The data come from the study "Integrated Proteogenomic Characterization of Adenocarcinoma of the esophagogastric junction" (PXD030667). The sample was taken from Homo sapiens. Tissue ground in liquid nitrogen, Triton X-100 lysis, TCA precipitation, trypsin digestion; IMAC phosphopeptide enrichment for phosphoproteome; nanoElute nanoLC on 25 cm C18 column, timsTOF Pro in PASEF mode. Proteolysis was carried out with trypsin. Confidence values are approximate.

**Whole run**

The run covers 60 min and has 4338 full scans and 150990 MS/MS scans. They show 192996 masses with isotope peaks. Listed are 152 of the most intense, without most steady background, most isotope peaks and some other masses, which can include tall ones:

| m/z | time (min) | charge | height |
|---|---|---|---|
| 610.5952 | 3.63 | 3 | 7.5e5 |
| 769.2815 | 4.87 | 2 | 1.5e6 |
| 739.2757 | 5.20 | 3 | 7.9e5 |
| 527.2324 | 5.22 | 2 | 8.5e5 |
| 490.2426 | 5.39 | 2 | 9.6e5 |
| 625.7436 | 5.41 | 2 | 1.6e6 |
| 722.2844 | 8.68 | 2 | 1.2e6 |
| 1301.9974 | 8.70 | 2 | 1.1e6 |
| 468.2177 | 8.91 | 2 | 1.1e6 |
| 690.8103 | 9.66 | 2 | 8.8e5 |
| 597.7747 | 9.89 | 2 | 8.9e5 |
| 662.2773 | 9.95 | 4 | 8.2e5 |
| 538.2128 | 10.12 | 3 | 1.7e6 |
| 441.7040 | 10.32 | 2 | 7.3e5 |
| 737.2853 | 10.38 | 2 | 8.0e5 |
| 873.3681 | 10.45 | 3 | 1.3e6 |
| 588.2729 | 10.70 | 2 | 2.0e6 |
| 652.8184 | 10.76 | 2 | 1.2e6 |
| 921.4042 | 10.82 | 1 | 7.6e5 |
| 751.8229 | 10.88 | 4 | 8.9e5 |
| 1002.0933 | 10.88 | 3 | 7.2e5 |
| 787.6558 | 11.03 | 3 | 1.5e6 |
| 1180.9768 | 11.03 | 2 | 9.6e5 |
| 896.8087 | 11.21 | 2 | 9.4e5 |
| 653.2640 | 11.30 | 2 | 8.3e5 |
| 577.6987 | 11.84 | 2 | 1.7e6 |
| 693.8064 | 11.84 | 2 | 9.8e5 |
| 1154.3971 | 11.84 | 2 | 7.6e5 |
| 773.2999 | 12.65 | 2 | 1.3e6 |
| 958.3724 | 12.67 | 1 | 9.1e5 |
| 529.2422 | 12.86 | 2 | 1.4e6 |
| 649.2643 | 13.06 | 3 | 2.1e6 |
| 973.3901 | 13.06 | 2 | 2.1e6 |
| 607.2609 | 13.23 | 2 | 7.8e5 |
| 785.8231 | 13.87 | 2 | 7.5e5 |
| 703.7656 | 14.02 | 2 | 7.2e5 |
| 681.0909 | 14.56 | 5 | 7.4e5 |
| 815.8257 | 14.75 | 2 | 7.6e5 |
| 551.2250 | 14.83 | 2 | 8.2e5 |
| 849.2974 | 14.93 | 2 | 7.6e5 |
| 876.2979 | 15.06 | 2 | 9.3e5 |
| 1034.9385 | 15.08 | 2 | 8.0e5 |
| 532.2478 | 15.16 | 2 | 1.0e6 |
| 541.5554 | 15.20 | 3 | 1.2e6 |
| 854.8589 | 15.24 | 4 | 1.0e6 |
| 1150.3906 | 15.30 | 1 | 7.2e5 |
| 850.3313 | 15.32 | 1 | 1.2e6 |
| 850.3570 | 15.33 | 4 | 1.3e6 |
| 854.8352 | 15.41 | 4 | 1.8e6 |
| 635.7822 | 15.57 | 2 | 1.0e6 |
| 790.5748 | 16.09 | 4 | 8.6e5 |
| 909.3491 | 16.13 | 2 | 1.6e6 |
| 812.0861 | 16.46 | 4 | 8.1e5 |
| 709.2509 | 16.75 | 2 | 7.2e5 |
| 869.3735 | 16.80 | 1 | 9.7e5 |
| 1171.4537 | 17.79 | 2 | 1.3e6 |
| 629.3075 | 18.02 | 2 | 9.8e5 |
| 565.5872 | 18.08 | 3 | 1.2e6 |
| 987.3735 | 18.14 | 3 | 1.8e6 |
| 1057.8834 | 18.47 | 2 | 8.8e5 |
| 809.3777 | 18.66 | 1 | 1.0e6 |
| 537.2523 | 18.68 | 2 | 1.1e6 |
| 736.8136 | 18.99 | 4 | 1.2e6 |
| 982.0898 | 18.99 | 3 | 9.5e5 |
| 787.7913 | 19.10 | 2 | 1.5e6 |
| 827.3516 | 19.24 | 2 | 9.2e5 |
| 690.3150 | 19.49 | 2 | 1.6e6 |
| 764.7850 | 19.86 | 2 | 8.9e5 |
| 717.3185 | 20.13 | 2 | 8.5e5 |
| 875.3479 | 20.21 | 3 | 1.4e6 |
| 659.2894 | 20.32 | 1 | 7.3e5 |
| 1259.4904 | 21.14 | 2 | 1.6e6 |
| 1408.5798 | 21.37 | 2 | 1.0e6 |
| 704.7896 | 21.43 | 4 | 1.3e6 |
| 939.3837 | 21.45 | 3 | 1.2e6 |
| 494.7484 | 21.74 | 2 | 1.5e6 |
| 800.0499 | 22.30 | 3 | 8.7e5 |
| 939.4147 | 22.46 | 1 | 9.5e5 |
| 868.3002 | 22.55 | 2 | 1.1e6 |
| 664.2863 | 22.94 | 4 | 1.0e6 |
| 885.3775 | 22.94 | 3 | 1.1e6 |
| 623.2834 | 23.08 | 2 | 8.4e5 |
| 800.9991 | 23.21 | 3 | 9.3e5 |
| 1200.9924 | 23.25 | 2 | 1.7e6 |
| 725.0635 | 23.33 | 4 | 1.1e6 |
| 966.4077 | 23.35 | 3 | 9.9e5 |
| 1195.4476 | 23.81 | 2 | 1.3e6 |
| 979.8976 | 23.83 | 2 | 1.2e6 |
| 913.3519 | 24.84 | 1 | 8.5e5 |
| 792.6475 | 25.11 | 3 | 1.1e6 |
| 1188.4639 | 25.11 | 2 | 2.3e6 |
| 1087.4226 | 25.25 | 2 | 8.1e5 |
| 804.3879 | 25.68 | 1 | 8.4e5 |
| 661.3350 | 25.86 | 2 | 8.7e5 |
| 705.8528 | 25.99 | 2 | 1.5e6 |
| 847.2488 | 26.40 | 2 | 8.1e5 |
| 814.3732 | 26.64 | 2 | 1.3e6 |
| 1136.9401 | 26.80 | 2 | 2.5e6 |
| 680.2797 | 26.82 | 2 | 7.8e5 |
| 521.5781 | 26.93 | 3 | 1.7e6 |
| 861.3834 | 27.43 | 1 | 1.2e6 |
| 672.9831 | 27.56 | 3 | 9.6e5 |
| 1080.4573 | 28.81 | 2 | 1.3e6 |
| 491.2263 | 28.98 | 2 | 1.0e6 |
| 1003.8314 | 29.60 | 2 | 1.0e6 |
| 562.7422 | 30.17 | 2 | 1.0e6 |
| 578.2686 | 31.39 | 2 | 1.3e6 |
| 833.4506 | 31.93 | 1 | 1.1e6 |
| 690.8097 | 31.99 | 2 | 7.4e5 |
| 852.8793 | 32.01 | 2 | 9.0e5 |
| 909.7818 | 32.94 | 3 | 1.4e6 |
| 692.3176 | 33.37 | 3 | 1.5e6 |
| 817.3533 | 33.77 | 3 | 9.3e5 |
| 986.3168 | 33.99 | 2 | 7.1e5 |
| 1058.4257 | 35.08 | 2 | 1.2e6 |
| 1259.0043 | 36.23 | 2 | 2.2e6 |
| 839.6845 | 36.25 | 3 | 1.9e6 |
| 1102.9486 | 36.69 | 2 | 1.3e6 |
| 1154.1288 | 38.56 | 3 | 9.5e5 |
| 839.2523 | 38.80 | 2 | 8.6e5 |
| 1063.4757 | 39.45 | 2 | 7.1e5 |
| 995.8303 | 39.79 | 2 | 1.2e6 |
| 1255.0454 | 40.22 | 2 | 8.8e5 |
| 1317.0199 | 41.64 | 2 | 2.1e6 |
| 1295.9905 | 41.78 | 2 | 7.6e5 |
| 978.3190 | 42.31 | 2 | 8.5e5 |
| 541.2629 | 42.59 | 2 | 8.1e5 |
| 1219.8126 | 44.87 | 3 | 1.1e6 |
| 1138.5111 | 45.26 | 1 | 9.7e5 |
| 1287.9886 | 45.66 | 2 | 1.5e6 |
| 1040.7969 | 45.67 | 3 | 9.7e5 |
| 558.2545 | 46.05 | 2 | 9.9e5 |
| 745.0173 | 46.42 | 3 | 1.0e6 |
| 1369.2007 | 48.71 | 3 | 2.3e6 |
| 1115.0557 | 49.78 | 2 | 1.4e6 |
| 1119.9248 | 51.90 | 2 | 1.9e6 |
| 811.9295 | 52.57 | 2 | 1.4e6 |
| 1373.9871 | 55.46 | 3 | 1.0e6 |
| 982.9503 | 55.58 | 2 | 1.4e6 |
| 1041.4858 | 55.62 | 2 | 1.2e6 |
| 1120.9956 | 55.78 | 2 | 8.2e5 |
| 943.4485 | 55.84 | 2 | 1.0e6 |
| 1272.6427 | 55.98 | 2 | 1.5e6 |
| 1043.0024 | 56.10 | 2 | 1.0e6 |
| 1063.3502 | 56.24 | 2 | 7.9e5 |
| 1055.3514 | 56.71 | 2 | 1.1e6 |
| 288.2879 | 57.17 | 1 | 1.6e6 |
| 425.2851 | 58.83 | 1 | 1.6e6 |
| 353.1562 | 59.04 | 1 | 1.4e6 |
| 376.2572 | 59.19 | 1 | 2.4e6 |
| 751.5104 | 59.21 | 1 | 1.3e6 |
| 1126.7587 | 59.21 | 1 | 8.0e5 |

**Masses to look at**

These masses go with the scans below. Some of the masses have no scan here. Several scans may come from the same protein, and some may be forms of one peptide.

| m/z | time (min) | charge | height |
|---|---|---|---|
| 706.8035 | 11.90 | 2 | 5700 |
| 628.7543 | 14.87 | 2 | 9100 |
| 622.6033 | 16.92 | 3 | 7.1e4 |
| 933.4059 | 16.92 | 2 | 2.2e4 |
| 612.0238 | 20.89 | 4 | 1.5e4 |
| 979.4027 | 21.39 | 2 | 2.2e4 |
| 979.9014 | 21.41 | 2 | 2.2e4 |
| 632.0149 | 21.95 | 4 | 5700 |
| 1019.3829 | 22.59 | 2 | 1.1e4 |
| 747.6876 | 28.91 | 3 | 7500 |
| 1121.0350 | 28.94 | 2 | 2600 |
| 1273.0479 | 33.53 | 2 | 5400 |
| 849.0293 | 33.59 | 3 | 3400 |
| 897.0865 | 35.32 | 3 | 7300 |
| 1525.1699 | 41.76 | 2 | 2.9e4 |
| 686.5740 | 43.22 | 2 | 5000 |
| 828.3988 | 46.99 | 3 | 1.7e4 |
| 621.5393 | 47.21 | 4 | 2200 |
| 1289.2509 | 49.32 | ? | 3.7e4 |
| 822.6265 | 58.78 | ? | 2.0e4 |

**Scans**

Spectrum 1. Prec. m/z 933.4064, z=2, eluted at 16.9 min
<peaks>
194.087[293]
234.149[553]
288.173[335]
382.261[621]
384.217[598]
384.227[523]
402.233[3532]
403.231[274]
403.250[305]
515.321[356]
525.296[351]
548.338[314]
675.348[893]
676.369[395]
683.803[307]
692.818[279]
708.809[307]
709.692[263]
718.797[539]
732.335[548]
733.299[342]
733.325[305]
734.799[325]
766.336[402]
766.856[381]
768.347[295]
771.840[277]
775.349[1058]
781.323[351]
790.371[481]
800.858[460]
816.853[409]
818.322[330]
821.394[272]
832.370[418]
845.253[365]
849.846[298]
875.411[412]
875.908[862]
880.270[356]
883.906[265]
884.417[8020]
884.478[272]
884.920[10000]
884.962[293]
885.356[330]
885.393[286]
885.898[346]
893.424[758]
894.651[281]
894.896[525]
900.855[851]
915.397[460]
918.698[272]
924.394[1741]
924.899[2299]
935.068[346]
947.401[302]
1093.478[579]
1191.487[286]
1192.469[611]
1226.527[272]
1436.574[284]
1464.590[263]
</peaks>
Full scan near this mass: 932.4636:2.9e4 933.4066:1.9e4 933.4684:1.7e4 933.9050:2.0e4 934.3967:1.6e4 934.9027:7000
Possible identities:
#1 KPRPS[Phospho]EGDEDC[Carbamidomethyl]LPASK (99%)
From: Ribonuclease P protein subunit p30 (RPP30, P78346)
Marked peaks: 234.149: y2, 402.233: y4, 515.321: y5, 675.348: y6, 790.371: y7, 382.261: b3, 775.349: b6, 832.370: b7, 947.401: b8, 1191.487: b10, 1464.590: b12, 781.323: b13²⁺, 816.853: b14²⁺, 384.227: y4-H2O, 771.840: y14-H3PO4²⁺, 548.338: b5-H3PO4, 1093.478: b10-H3PO4, 683.803: b12-H3PO4²⁺, 732.335: b13-H3PO4²⁺, 884.417: precursor-H3PO4²⁺, 924.394: precursor-H2O²⁺, 924.899: precursor-NH3²⁺, 884.920: precursor-H3PO4²⁺ iso1

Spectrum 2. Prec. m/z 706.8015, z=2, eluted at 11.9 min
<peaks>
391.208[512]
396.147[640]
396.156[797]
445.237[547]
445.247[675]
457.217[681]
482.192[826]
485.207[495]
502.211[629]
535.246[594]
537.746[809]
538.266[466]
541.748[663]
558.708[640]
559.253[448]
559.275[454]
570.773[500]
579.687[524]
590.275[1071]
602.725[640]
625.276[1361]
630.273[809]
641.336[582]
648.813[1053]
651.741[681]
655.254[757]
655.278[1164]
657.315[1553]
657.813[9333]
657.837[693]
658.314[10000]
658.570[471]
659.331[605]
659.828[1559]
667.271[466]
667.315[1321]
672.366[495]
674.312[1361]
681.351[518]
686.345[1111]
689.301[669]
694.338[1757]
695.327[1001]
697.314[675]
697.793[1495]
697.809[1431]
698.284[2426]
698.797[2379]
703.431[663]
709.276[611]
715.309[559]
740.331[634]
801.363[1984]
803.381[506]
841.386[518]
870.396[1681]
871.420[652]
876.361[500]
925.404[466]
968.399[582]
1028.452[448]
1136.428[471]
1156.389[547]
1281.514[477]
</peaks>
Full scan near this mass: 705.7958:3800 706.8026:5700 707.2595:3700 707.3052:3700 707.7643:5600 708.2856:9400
Possible identities:
#1 RESEALDS[Phospho]PNSK (60%)
#2 something unlisted (40%)
From: Ataxin-1-like (ATXN1L, P0C7T5), if the peptide is right
Marked peaks: 445.237: y4, 686.345: b6, 801.363: b7, 485.207: b4-NH3, 870.396: b8-H3PO4, 657.813: precursor-H3PO4²⁺, 697.809: precursor-H2O²⁺, 698.284: precursor-NH3²⁺, 658.314: precursor-H3PO4²⁺ iso1

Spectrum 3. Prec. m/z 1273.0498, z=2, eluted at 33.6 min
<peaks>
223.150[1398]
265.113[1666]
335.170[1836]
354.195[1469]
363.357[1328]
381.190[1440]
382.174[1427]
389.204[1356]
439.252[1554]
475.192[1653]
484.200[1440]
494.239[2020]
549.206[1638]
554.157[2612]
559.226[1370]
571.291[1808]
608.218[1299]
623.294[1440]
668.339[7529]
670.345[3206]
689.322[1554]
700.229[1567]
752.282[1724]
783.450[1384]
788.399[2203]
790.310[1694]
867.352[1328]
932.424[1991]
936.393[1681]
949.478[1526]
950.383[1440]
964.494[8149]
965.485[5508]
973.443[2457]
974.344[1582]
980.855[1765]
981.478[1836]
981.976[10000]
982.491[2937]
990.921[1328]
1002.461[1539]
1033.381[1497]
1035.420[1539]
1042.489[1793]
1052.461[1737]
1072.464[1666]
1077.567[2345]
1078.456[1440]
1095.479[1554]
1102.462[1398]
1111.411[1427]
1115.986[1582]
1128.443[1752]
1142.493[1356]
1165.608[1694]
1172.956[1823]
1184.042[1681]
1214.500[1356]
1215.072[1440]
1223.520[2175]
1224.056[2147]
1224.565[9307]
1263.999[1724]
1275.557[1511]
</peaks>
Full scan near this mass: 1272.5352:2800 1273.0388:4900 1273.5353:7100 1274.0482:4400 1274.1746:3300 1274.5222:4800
Possible identities:
#1 ASTDEPPADTQGMS[Phospho]IPAQPHASTR (30%)
#2 AS[Phospho]TDEPPADTQGMSIPAQPHASTR (15%)
#3 AST[Phospho]DEPPADTQGMSIPAQPHASTR (10%)
#4 ASTDEPPADT[Phospho]QGMSIPAQPHASTR (5%)
#5 something unlisted (40%)
From: Histone-lysine N-methyltransferase SETD1B (SETD1B, Q9UPS6), if the peptide is right
Marked peaks for the first candidate: 571.291: y5, 668.339: y6, 964.494: y9, 1077.567: y10, 1095.479: b11-H2O, 1224.056: precursor-H3PO4²⁺

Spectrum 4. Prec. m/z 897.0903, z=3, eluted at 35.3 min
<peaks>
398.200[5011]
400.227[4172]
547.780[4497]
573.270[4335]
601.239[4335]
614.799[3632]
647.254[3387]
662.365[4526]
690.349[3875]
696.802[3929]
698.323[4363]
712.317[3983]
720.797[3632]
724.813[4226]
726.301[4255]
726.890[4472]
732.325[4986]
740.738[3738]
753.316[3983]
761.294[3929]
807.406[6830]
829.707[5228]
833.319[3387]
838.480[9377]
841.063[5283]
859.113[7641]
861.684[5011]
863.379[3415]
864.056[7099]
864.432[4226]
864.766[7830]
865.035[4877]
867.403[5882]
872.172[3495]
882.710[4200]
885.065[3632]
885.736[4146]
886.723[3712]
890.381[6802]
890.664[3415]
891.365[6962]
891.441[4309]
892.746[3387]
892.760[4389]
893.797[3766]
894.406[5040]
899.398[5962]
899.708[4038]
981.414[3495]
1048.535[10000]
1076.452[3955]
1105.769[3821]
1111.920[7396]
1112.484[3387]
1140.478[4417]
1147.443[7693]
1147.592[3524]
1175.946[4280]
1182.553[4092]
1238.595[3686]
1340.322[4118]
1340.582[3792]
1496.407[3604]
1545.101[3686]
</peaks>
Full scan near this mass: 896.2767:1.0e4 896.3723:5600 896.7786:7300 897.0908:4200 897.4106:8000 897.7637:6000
Possible identities:
#1 APSATS[Phospho]PSGQLPHHSSTQPLDLAPGR (20%)
#2 APSATSPSGQLPHHSS[Phospho]TQPLDLAPGR (15%)
#3 APSATSPSGQLPHHS[Phospho]STQPLDLAPGR (10%)
#4 MAGRGSLVSWRAFHGC[Carbamidomethyl]DSAEELPR (10%)
#5 something unlisted (45%)
From: Ataxin-1-like (ATXN1L, P0C7T5), if the peptide is right
Marked peaks for the first candidate: 400.227: y4, 838.480: y8, 841.063: y24³⁺, 724.813: b14²⁺, 761.294: b8-H2O, 864.432: precursor-H3PO4³⁺, 864.766: precursor-H3PO4³⁺ iso1

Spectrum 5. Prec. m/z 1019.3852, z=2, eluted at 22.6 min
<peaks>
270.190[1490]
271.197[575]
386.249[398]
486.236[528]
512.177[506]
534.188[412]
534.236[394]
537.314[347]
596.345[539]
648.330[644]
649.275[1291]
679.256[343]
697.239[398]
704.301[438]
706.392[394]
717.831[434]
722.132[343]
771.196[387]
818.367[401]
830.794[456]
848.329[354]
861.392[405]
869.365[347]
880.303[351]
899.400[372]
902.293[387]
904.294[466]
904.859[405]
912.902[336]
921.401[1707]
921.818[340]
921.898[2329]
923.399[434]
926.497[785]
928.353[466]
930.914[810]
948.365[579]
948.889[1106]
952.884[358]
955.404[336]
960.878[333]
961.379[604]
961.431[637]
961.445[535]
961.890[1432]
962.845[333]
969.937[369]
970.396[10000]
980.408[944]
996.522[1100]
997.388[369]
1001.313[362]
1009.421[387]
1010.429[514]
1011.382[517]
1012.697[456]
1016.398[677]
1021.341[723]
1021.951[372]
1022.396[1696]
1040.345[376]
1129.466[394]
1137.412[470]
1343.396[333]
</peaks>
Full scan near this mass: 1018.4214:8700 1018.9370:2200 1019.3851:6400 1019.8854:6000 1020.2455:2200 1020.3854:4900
Possible identities:
#1 LRPS[Phospho]TS[Phospho]VDEEDEESER (75%)
#2 LRPST[Phospho]S[Phospho]VDEEDEESER (20%)
From: Histone-lysine N-methyltransferase SETD1B (SETD1B, Q9UPS6)
Marked peaks for the first candidate: 649.275: y5, 1022.396: y8, 1137.412: y9, 962.845: y15²⁺, 270.190: b2, 534.236: b4, 1016.398: b8, 537.314: b5-H3PO4, 704.301: b6-H3PO4, 970.396: precursor-H3PO4²⁺

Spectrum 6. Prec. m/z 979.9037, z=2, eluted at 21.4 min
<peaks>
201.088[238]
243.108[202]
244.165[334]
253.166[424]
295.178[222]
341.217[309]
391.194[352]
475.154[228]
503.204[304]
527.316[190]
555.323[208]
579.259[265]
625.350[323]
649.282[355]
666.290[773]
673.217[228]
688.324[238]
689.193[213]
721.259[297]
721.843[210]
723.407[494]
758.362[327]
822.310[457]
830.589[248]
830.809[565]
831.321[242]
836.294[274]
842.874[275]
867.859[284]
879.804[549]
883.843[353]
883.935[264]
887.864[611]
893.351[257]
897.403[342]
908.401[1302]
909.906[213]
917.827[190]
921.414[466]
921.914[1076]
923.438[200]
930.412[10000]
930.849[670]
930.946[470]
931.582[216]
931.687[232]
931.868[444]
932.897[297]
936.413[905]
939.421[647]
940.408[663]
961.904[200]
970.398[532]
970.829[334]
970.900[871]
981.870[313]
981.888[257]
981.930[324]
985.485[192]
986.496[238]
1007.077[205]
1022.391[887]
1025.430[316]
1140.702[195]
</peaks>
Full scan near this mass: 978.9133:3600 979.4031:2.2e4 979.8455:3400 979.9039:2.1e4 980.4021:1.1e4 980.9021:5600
Possible identities:
#1 LRPSTS[Phospho]VDEEDEESER as its M+1 isotope (60%)
#2 something unlisted (40%)
From: Histone-lysine N-methyltransferase SETD1B (SETD1B, Q9UPS6), if the peptide is right
Marked peaks: 391.194: y3, 649.282: y5, 893.351: y7, 1022.391: y8, 555.323: b5, 936.413: b8, 503.204: y4-NH3, 836.294: y14-NH3²⁺, 253.166: b2-NH3, 723.407: b7-H3PO4, 883.843: b15-NH3²⁺, 930.412: precursor-H3PO4²⁺, 970.398: precursor-H2O²⁺, 970.900: precursor-NH3²⁺

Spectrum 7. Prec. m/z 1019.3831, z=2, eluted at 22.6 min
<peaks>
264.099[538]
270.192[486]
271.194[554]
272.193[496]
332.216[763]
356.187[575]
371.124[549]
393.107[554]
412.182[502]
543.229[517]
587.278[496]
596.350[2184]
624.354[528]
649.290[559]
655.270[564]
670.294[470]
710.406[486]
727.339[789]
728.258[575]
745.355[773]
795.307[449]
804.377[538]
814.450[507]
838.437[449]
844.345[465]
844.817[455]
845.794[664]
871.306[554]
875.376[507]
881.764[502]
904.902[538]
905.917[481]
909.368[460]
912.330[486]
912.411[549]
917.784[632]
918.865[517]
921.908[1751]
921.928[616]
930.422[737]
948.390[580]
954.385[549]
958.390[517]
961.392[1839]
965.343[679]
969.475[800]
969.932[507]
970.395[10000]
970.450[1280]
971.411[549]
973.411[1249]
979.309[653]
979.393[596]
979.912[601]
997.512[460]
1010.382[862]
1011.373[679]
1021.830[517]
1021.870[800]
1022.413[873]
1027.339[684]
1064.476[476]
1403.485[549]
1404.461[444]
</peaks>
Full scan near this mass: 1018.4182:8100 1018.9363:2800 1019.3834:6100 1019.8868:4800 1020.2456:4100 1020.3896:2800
Possible identities:
#1 LRPS[Phospho]TSVDEEDEES[Phospho]ER (55%)
#2 LRPSTS[Phospho]VDEEDEES[Phospho]ER (15%)
#3 LRPST[Phospho]SVDEEDEES[Phospho]ER (15%)
From: Histone-lysine N-methyltransferase SETD1B (SETD1B, Q9UPS6)
Marked peaks for the first candidate: 1403.485: y11, 270.192: b2, 655.270: b11²⁺, 624.354: b6-H3PO4, 804.377: b7-NH3, 838.437: b8-H3PO4, 970.395: precursor-H3PO4²⁺, 1010.382: precursor-H2O²⁺

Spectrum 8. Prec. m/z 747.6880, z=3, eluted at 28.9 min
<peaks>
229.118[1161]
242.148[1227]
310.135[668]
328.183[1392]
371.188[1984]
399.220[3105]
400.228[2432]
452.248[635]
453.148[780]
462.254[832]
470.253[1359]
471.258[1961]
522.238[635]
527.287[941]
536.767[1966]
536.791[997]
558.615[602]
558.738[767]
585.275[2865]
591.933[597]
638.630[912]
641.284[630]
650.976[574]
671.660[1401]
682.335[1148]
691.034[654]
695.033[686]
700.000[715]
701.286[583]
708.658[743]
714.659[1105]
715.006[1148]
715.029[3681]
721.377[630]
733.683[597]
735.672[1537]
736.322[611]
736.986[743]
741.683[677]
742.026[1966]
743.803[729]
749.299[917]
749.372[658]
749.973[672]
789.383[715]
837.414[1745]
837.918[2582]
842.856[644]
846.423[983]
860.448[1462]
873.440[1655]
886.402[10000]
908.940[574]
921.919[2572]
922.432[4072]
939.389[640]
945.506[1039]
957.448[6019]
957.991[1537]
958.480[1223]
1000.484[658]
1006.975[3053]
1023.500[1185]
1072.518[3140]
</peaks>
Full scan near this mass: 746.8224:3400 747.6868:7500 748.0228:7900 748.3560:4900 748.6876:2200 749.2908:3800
Possible identities:
#1 VEVAAPAHRGT[Phospho]PDTDLEVQR (90%)
From: Ataxin-1-like (ATXN1L, P0C7T5)
Marked peaks: 860.448: y7, 1072.518: y9, 536.767: y9²⁺, 886.402: y15²⁺, 921.919: y16²⁺, 957.448: y17²⁺, 638.630: y17³⁺, 1006.975: y18²⁺, 229.118: b2, 328.183: b3, 399.220: b4, 470.253: b5, 585.275: b11²⁺, 371.188: y6-H2O²⁺, 837.414: y15-H3PO4²⁺, 957.991: y18-H3PO4²⁺, 452.248: b5-H2O, 715.029: precursor-H3PO4³⁺, 741.683: precursor-H2O³⁺, 742.026: precursor-NH3³⁺, 242.148: internal VAA, 462.254: internal PAHR, 837.918: y15-H3PO4²⁺ iso1

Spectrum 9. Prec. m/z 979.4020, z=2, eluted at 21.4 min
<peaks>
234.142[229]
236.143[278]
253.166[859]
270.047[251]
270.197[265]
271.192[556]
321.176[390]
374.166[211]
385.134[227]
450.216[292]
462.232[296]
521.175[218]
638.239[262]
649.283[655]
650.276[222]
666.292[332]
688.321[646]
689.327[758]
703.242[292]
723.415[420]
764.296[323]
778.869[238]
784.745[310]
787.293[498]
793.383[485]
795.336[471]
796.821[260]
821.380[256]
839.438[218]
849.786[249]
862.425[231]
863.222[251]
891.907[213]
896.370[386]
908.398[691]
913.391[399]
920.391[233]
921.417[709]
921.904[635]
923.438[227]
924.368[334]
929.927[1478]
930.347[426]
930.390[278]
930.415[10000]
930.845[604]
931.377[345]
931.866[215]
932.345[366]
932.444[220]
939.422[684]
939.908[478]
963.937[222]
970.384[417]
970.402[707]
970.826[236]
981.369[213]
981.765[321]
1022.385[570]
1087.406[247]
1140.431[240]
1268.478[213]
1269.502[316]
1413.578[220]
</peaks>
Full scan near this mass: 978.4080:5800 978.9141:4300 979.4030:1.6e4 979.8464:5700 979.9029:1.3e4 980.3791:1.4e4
Possible identities:
#1 LRPSTS[Phospho]VDEEDEESER (35%)
#2 LRPS[Phospho]TSVDEEDEESER (35%)
#3 LRPST[Phospho]SVDEEDEESER (20%)
From: Histone-lysine N-methyltransferase SETD1B (SETD1B, Q9UPS6)
Marked peaks for the first candidate: 649.283: y5, 764.296: y6, 1022.385: y8, 270.197: b2, 821.380: b7, 374.166: y3-NH3, 787.293: y13-H2O²⁺, 253.166: b2-NH3, 723.415: b7-H3PO4, 930.415: precursor-H3PO4²⁺, 970.402: precursor-H2O²⁺

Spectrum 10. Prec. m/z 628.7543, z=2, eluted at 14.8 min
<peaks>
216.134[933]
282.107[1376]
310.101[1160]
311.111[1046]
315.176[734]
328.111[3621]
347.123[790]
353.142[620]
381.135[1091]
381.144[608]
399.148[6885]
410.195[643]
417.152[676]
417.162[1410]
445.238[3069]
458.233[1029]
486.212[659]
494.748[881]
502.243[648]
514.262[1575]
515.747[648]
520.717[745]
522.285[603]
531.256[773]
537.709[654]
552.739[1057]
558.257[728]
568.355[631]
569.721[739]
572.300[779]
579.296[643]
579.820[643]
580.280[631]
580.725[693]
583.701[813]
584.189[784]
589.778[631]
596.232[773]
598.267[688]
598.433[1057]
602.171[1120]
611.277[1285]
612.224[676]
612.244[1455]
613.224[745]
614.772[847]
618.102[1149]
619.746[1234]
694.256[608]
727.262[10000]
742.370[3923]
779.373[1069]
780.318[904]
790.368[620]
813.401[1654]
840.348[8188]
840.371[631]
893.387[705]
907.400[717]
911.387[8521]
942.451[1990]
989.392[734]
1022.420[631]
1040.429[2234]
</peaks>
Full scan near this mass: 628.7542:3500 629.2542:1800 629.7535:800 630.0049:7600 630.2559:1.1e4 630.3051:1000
Possible identities:
#1 ESEALDS[Phospho]PNSK (98%)
From: Ataxin-1-like (ATXN1L, P0C7T5)
Marked peaks: 445.238: y4, 612.244: y5, 727.262: y6, 840.348: y7, 911.387: y8, 1040.429: y9, 520.717: y9²⁺, 417.162: b4, 216.134: y2-H2O, 514.262: y5-H3PO4, 742.370: y7-H3PO4, 813.401: y8-H3PO4, 942.451: y9-H3PO4, 1022.420: y9-H2O, 328.111: b3-H2O, 399.148: b4-H2O, 619.746: precursor-H2O²⁺

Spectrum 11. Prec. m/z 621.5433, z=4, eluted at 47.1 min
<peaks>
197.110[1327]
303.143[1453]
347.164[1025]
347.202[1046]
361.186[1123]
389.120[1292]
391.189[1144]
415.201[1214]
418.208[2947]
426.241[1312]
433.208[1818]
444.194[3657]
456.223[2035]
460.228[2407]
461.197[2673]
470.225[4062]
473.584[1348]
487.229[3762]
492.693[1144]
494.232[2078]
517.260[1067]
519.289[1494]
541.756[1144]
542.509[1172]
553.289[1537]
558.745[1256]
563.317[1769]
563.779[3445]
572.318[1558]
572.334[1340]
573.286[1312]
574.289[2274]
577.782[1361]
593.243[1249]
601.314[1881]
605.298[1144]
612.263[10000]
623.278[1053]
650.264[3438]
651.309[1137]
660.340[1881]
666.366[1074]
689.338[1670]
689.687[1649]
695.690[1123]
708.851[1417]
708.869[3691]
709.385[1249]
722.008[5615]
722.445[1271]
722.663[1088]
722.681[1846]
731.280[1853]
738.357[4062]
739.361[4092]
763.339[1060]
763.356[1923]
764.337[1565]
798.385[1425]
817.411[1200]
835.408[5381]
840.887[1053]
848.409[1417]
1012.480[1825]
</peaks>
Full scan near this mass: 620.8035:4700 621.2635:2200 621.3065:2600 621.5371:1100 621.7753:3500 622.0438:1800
Possible identities:
#1 AT[Phospho]FPDKEPTPPPITSSHLPSHF (40%)
#2 ATFPDKEPT[Phospho]PPPITSSHLPSHF (30%)
#3 something unlisted (30%)
From: Ataxin-1-like (ATXN1L, P0C7T5), if the peptide is right
Marked peaks for the first candidate: 303.143: y2, 487.229: y4, 456.223: y8²⁺, 1012.480: y9, 660.340: y12²⁺, 708.869: y13²⁺

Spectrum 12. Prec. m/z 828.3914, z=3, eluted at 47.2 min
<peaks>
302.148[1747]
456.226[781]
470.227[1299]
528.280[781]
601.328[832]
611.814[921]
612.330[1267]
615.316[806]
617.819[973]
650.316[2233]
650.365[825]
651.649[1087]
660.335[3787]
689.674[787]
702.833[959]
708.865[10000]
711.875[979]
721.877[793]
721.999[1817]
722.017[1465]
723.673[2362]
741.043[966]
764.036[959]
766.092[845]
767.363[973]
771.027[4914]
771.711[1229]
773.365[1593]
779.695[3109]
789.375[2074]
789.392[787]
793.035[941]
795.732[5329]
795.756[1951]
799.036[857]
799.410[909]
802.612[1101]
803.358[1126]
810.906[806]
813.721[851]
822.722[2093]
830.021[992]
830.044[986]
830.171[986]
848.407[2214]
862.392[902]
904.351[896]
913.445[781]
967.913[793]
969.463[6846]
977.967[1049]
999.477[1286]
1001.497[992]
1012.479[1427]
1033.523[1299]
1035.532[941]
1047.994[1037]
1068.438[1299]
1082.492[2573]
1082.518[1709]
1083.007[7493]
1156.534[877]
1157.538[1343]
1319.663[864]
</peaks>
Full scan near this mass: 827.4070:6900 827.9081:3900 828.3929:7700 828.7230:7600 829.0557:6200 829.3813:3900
Possible identities:
#1 ATFPDKEPT[Phospho]PPPITSSHLPSHF (90%)
From: Ataxin-1-like (ATXN1L, P0C7T5)
Marked peaks: 456.226: y8²⁺, 1012.479: y9, 611.814: y11²⁺, 1319.663: y12, 708.865: y13²⁺, 1082.518: y19²⁺, 771.027: y20³⁺, 660.335: b6, 789.375: b7, 1033.523: y19-H3PO4²⁺, 302.148: b3-H2O, 969.463: b9-H3PO4, 1082.492: b20-NH3²⁺, 795.732: precursor-H3PO4³⁺, 822.722: precursor-NH3³⁺, 470.227: internal PDKE

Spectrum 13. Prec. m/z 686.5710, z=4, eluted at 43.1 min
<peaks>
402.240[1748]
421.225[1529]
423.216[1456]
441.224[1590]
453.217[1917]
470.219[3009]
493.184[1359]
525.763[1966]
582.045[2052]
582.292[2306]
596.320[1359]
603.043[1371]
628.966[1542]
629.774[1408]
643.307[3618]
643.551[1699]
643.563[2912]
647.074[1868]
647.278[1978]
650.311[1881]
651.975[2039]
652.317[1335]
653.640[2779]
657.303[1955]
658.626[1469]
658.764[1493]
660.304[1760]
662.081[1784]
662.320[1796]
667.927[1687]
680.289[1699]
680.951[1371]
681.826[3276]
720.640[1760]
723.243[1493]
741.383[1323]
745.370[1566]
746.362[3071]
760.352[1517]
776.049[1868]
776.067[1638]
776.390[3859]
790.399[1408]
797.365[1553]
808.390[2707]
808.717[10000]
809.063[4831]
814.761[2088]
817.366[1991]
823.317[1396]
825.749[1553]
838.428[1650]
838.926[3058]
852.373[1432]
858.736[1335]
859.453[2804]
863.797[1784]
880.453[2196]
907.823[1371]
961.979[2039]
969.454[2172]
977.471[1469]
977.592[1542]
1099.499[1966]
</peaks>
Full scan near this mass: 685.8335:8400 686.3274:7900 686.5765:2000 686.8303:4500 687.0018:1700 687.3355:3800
Possible identities: not identified

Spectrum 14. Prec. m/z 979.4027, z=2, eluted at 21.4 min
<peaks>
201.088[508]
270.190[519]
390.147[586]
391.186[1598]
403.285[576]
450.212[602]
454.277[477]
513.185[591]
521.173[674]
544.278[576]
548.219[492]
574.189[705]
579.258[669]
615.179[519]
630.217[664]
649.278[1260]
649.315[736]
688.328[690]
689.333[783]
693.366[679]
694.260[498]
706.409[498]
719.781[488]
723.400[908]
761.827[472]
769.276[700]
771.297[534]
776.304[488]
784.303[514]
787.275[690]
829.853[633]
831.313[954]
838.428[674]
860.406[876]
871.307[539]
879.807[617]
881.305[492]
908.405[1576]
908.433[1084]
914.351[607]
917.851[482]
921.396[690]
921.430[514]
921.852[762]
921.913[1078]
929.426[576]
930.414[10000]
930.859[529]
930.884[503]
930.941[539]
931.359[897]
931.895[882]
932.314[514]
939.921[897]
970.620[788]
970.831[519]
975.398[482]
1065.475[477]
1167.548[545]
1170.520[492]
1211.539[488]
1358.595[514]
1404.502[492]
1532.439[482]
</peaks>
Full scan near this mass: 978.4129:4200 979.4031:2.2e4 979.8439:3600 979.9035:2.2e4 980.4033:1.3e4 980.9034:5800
Possible identities:
#1 LRPSTS[Phospho]VDEEDEESER (45%)
#2 LRPST[Phospho]SVDEEDEESER (25%)
#3 LRPS[Phospho]TSVDEEDEESER (15%)
From: Histone-lysine N-methyltransferase SETD1B (SETD1B, Q9UPS6)
Marked peaks for the first candidate: 391.186: y3, 649.278: y5, 270.190: b2, 454.277: b4, 1065.475: b9, 719.781: b12²⁺, 784.303: b13²⁺, 787.275: y13-H2O²⁺, 914.351: y15-NH3²⁺, 723.400: b7-H3PO4, 838.428: b8-H3PO4, 1211.539: b11-H3PO4, 930.414: precursor-H3PO4²⁺

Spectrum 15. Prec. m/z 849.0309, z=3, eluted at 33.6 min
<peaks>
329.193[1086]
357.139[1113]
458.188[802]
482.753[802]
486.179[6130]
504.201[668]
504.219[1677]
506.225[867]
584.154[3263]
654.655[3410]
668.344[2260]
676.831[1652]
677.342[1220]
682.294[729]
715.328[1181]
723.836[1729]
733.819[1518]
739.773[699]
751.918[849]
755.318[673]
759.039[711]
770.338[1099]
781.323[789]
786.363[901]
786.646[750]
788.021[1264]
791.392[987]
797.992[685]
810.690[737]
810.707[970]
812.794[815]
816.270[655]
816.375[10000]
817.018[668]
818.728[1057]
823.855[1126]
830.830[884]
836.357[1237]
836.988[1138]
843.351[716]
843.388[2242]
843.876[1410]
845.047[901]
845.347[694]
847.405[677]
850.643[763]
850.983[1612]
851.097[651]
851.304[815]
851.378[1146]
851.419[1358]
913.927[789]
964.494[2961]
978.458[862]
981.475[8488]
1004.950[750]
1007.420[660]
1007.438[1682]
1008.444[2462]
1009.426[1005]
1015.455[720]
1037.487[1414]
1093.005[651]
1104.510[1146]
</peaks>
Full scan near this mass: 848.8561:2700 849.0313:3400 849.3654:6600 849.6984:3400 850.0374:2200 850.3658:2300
Possible identities:
#1 AS[Phospho]TDEPPADTQGMSIPAQPHASTR (60%)
#2 AST[Phospho]DEPPADTQGMSIPAQPHASTR (30%)
From: Histone-lysine N-methyltransferase SETD1B (SETD1B, Q9UPS6)
Marked peaks for the first candidate: 668.344: y6, 964.494: y9, 482.753: y9²⁺, 676.831: y13²⁺, 791.392: y15²⁺, 981.475: y19²⁺, 584.154: b5, 1037.487: y20-NH3²⁺, 357.139: b4-H3PO4, 486.179: b5-H3PO4, 1007.438: b20-H3PO4²⁺, 816.375: precursor-H3PO4³⁺, 843.351: precursor-NH3³⁺

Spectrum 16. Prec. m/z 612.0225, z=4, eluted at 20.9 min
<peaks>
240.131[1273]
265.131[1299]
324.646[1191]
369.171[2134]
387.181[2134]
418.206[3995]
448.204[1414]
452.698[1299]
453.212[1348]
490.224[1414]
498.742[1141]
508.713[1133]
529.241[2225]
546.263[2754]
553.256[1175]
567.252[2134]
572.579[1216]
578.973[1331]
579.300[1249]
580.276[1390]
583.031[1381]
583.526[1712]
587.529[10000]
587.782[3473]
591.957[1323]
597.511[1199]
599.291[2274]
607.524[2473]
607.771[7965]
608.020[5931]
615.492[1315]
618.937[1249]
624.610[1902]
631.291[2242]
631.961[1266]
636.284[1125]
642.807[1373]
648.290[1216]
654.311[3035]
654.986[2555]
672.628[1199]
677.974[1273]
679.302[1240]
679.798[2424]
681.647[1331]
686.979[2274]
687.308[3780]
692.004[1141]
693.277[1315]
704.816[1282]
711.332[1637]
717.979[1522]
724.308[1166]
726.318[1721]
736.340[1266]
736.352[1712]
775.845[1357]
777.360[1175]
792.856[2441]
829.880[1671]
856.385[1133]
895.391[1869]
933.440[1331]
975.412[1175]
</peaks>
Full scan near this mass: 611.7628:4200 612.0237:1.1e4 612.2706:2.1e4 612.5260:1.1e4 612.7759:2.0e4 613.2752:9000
Possible identities:
#1 KEEPS[Phospho]PLNLSHHTPDHQGEGR (90%)
From: Ataxin-1-like (ATXN1L, P0C7T5)
Marked peaks: 418.206: y4, 546.263: y5, 895.391: y8, 448.204: y8²⁺, 567.252: y10²⁺, 679.302: y12²⁺, 453.212: y12³⁺, 792.856: y14²⁺, 686.979: y18³⁺, 387.181: b3, 975.412: b8, 775.845: b13²⁺, 529.241: y5-NH3, 490.224: y9-NH3²⁺, 240.131: b2-H2O, 369.171: b3-H2O, 553.256: b5-H3PO4, 648.290: b11-NH3²⁺, 587.529: precursor-H3PO4⁴⁺, 607.524: precursor-H2O⁴⁺, 607.771: precursor-NH3⁴⁺, 587.782: precursor-H3PO4⁴⁺ iso1, 608.020: precursor-NH3⁴⁺ iso1, 687.308: y18³⁺ iso1

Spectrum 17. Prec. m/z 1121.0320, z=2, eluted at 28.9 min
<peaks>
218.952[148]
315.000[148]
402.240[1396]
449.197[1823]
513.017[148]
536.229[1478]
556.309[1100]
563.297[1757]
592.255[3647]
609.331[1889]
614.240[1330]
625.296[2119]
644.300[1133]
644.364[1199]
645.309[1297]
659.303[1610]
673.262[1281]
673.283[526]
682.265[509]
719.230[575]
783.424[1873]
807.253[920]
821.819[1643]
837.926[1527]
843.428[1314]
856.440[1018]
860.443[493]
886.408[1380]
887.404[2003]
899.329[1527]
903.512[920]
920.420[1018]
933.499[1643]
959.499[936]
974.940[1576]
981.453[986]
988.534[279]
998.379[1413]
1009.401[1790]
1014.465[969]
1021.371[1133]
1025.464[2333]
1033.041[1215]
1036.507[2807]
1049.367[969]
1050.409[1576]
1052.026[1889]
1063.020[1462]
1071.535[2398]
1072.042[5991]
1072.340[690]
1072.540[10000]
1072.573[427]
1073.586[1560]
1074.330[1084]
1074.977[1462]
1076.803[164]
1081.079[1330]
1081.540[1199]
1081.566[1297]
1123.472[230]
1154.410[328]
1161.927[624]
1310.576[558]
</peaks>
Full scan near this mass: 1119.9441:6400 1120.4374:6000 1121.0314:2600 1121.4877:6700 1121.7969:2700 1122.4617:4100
The same neutral mass as scan 8, in a different charge state and at about the same time. Shared peaks include that scan's y7, y9 and y15²⁺.
Possible identities:
#1 VEVAAPAHRGT[Phospho]PDTDLEVQR (90%)
From: Ataxin-1-like (ATXN1L, P0C7T5)
Marked peaks: 402.240: y3, 644.364: y5, 860.443: y7, 1072.540: y9, 1310.576: y11, 886.408: y15²⁺, 988.534: b10, 920.420: b17²⁺, 843.428: y7-NH3, 625.296: b12-NH3²⁺, 1025.464: b19-NH3²⁺, 1072.042: precursor-H3PO4²⁺

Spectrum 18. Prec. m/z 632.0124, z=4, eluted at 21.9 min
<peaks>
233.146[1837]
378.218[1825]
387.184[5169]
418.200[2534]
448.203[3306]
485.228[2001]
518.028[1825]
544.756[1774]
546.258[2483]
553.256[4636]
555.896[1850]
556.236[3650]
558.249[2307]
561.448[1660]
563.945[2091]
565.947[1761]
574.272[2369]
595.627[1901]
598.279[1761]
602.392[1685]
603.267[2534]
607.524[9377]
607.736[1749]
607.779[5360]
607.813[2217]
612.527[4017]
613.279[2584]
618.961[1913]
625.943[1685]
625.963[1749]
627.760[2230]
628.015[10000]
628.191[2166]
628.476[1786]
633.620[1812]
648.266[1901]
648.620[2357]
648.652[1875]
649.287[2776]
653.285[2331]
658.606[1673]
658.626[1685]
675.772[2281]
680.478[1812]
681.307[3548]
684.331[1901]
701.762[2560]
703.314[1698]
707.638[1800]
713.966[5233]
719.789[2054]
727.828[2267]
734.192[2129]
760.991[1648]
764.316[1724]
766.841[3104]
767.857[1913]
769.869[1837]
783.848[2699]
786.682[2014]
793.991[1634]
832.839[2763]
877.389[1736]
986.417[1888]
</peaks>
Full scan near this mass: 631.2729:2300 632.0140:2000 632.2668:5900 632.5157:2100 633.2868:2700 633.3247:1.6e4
Against scan 16, this peptide measures about 79.96 Da heavier. Shared peaks include that scan's b3, y4, y5 and y8²⁺. Shifted by that mass, divided by the ion's charge: scan 16's y14²⁺ to 832.839.
Possible identities:
#1 KEEPS[Phospho]PLNLSHHT[Phospho]PDHQGEGR (75%)
#2 KEEPS[Phospho]PLNLS[Phospho]HHTPDHQGEGR (10%)
From: Ataxin-1-like (ATXN1L, P0C7T5)
Marked peaks for the first candidate: 418.200: y4, 546.258: y5, 448.203: y8²⁺, 675.772: y11²⁺, 832.839: y14²⁺, 387.184: b3, 544.756: b9²⁺, 877.389: y8-H2O, 558.249: y10-H3PO4²⁺, 783.848: y14-H3PO4²⁺, 553.256: b5-H3PO4, 607.813: b11-H3PO4²⁺, 766.841: b13-H3PO4²⁺, 607.524: precursor-H3PO4⁴⁺, 627.760: precursor-NH3⁴⁺, 607.779: precursor-H3PO4⁴⁺ iso1

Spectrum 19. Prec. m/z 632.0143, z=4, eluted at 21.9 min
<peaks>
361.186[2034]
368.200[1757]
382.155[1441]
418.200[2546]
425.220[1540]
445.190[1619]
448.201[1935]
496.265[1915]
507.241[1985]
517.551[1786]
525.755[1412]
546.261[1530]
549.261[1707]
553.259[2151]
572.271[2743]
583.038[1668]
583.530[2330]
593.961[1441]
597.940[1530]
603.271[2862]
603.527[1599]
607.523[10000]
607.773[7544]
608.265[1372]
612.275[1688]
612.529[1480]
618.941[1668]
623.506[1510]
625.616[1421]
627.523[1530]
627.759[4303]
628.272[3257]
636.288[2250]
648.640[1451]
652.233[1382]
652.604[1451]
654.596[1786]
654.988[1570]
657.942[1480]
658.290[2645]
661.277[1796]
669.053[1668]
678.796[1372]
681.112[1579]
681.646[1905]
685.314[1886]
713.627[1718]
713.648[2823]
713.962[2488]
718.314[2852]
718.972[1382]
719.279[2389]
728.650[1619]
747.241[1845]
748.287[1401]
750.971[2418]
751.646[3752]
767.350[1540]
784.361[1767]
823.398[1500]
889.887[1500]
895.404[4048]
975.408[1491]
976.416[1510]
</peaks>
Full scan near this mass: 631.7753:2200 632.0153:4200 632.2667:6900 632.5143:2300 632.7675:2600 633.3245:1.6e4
Against scan 16, this peptide measures about 79.97 Da heavier. Shared peaks include that scan's b8, y4, y5, y8 and y8²⁺. Moved by the same mass, divided by the ion's charge: that scan's y12²⁺ to 719.279, y18³⁺ to 713.627.
Possible identities:
#1 KEEPS[Phospho]PLNLSHHT[Phospho]PDHQGEGR (55%)
#2 KEEPS[Phospho]PLNLS[Phospho]HHTPDHQGEGR (30%)
From: Ataxin-1-like (ATXN1L, P0C7T5)
Marked peaks for the first candidate: 361.186: y3, 418.200: y4, 546.261: y5, 895.404: y8, 448.201: y8²⁺, 719.279: y12²⁺, 517.551: y13³⁺, 625.616: y16³⁺, 713.627: y18³⁺, 748.287: b6, 975.408: b8, 553.259: b5-H3PO4, 607.523: precursor-H3PO4⁴⁺, 627.523: precursor-H2O⁴⁺, 627.759: precursor-NH3⁴⁺, 607.773: precursor-H3PO4⁴⁺ iso1, 713.962: y18³⁺ iso1, 976.416: b8 iso1

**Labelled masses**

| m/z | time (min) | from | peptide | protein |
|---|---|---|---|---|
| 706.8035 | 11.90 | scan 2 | RESEALDS[Phospho]PNSK (uncertain) | ATXN1L, if the peptide is right |
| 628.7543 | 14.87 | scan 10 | ESEALDS[Phospho]PNSK | ATXN1L |
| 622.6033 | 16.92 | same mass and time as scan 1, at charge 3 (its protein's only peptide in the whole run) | KPRPS[Phospho]EGDEDC[Carbamidomethyl]LPASK | RPP30 (rests on one peptide) |
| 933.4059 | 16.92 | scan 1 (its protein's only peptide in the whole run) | KPRPS[Phospho]EGDEDC[Carbamidomethyl]LPASK | RPP30 (rests on one peptide) |
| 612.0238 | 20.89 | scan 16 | KEEPS[Phospho]PLNLSHHTPDHQGEGR | ATXN1L |
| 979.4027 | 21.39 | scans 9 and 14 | LRPSTS[Phospho]VDEEDEESER (site uncertain) | SETD1B |
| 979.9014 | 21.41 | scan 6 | LRPSTS[Phospho]VDEEDEESER as its M+1 isotope (uncertain) | SETD1B, if the peptide is right |
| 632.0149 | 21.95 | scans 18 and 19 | KEEPS[Phospho]PLNLSHHT[Phospho]PDHQGEGR (site uncertain) | ATXN1L |
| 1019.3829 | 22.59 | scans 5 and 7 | LRPS[Phospho]TS[Phospho]VDEEDEESER (site uncertain) | SETD1B |
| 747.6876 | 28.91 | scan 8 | VEVAAPAHRGT[Phospho]PDTDLEVQR | ATXN1L |
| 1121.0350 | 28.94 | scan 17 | VEVAAPAHRGT[Phospho]PDTDLEVQR | ATXN1L |
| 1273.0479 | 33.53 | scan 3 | ASTDEPPADTQGMS[Phospho]IPAQPHASTR (only a guess) | SETD1B, if the peptide is right |
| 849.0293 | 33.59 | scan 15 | AS[Phospho]TDEPPADTQGMSIPAQPHASTR (site uncertain) | SETD1B |
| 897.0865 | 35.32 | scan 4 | APSATS[Phospho]PSGQLPHHSSTQPLDLAPGR (only a guess) | ATXN1L, if the peptide is right |
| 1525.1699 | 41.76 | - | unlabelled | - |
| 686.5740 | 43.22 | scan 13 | unlabelled | - |
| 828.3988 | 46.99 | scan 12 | ATFPDKEPT[Phospho]PPPITSSHLPSHF | ATXN1L |
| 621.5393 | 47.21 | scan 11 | AT[Phospho]FPDKEPTPPPITSSHLPSHF (only a guess) | ATXN1L, if the peptide is right |
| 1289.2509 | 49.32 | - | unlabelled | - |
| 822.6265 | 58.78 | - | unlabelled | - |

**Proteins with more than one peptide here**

- Scans 5, 7, 9, 14 and 15: 2 peptides of Histone-lysine N-methyltransferase SETD1B (SETD1B, Q9UPS6). These scans cover residues 981-996 and 1769-1792 of its 1966 residues. Scans 3 and 6 may belong here too.
- Scans 8, 10, 12, 16, 17, 18 and 19: 4 peptides of Ataxin-1-like (ATXN1L, P0C7T5). These scans cover residues 283-293, 320-339, 357-377 and 448-469 of its 689 residues. Scans 2, 4 and 11 may belong here too.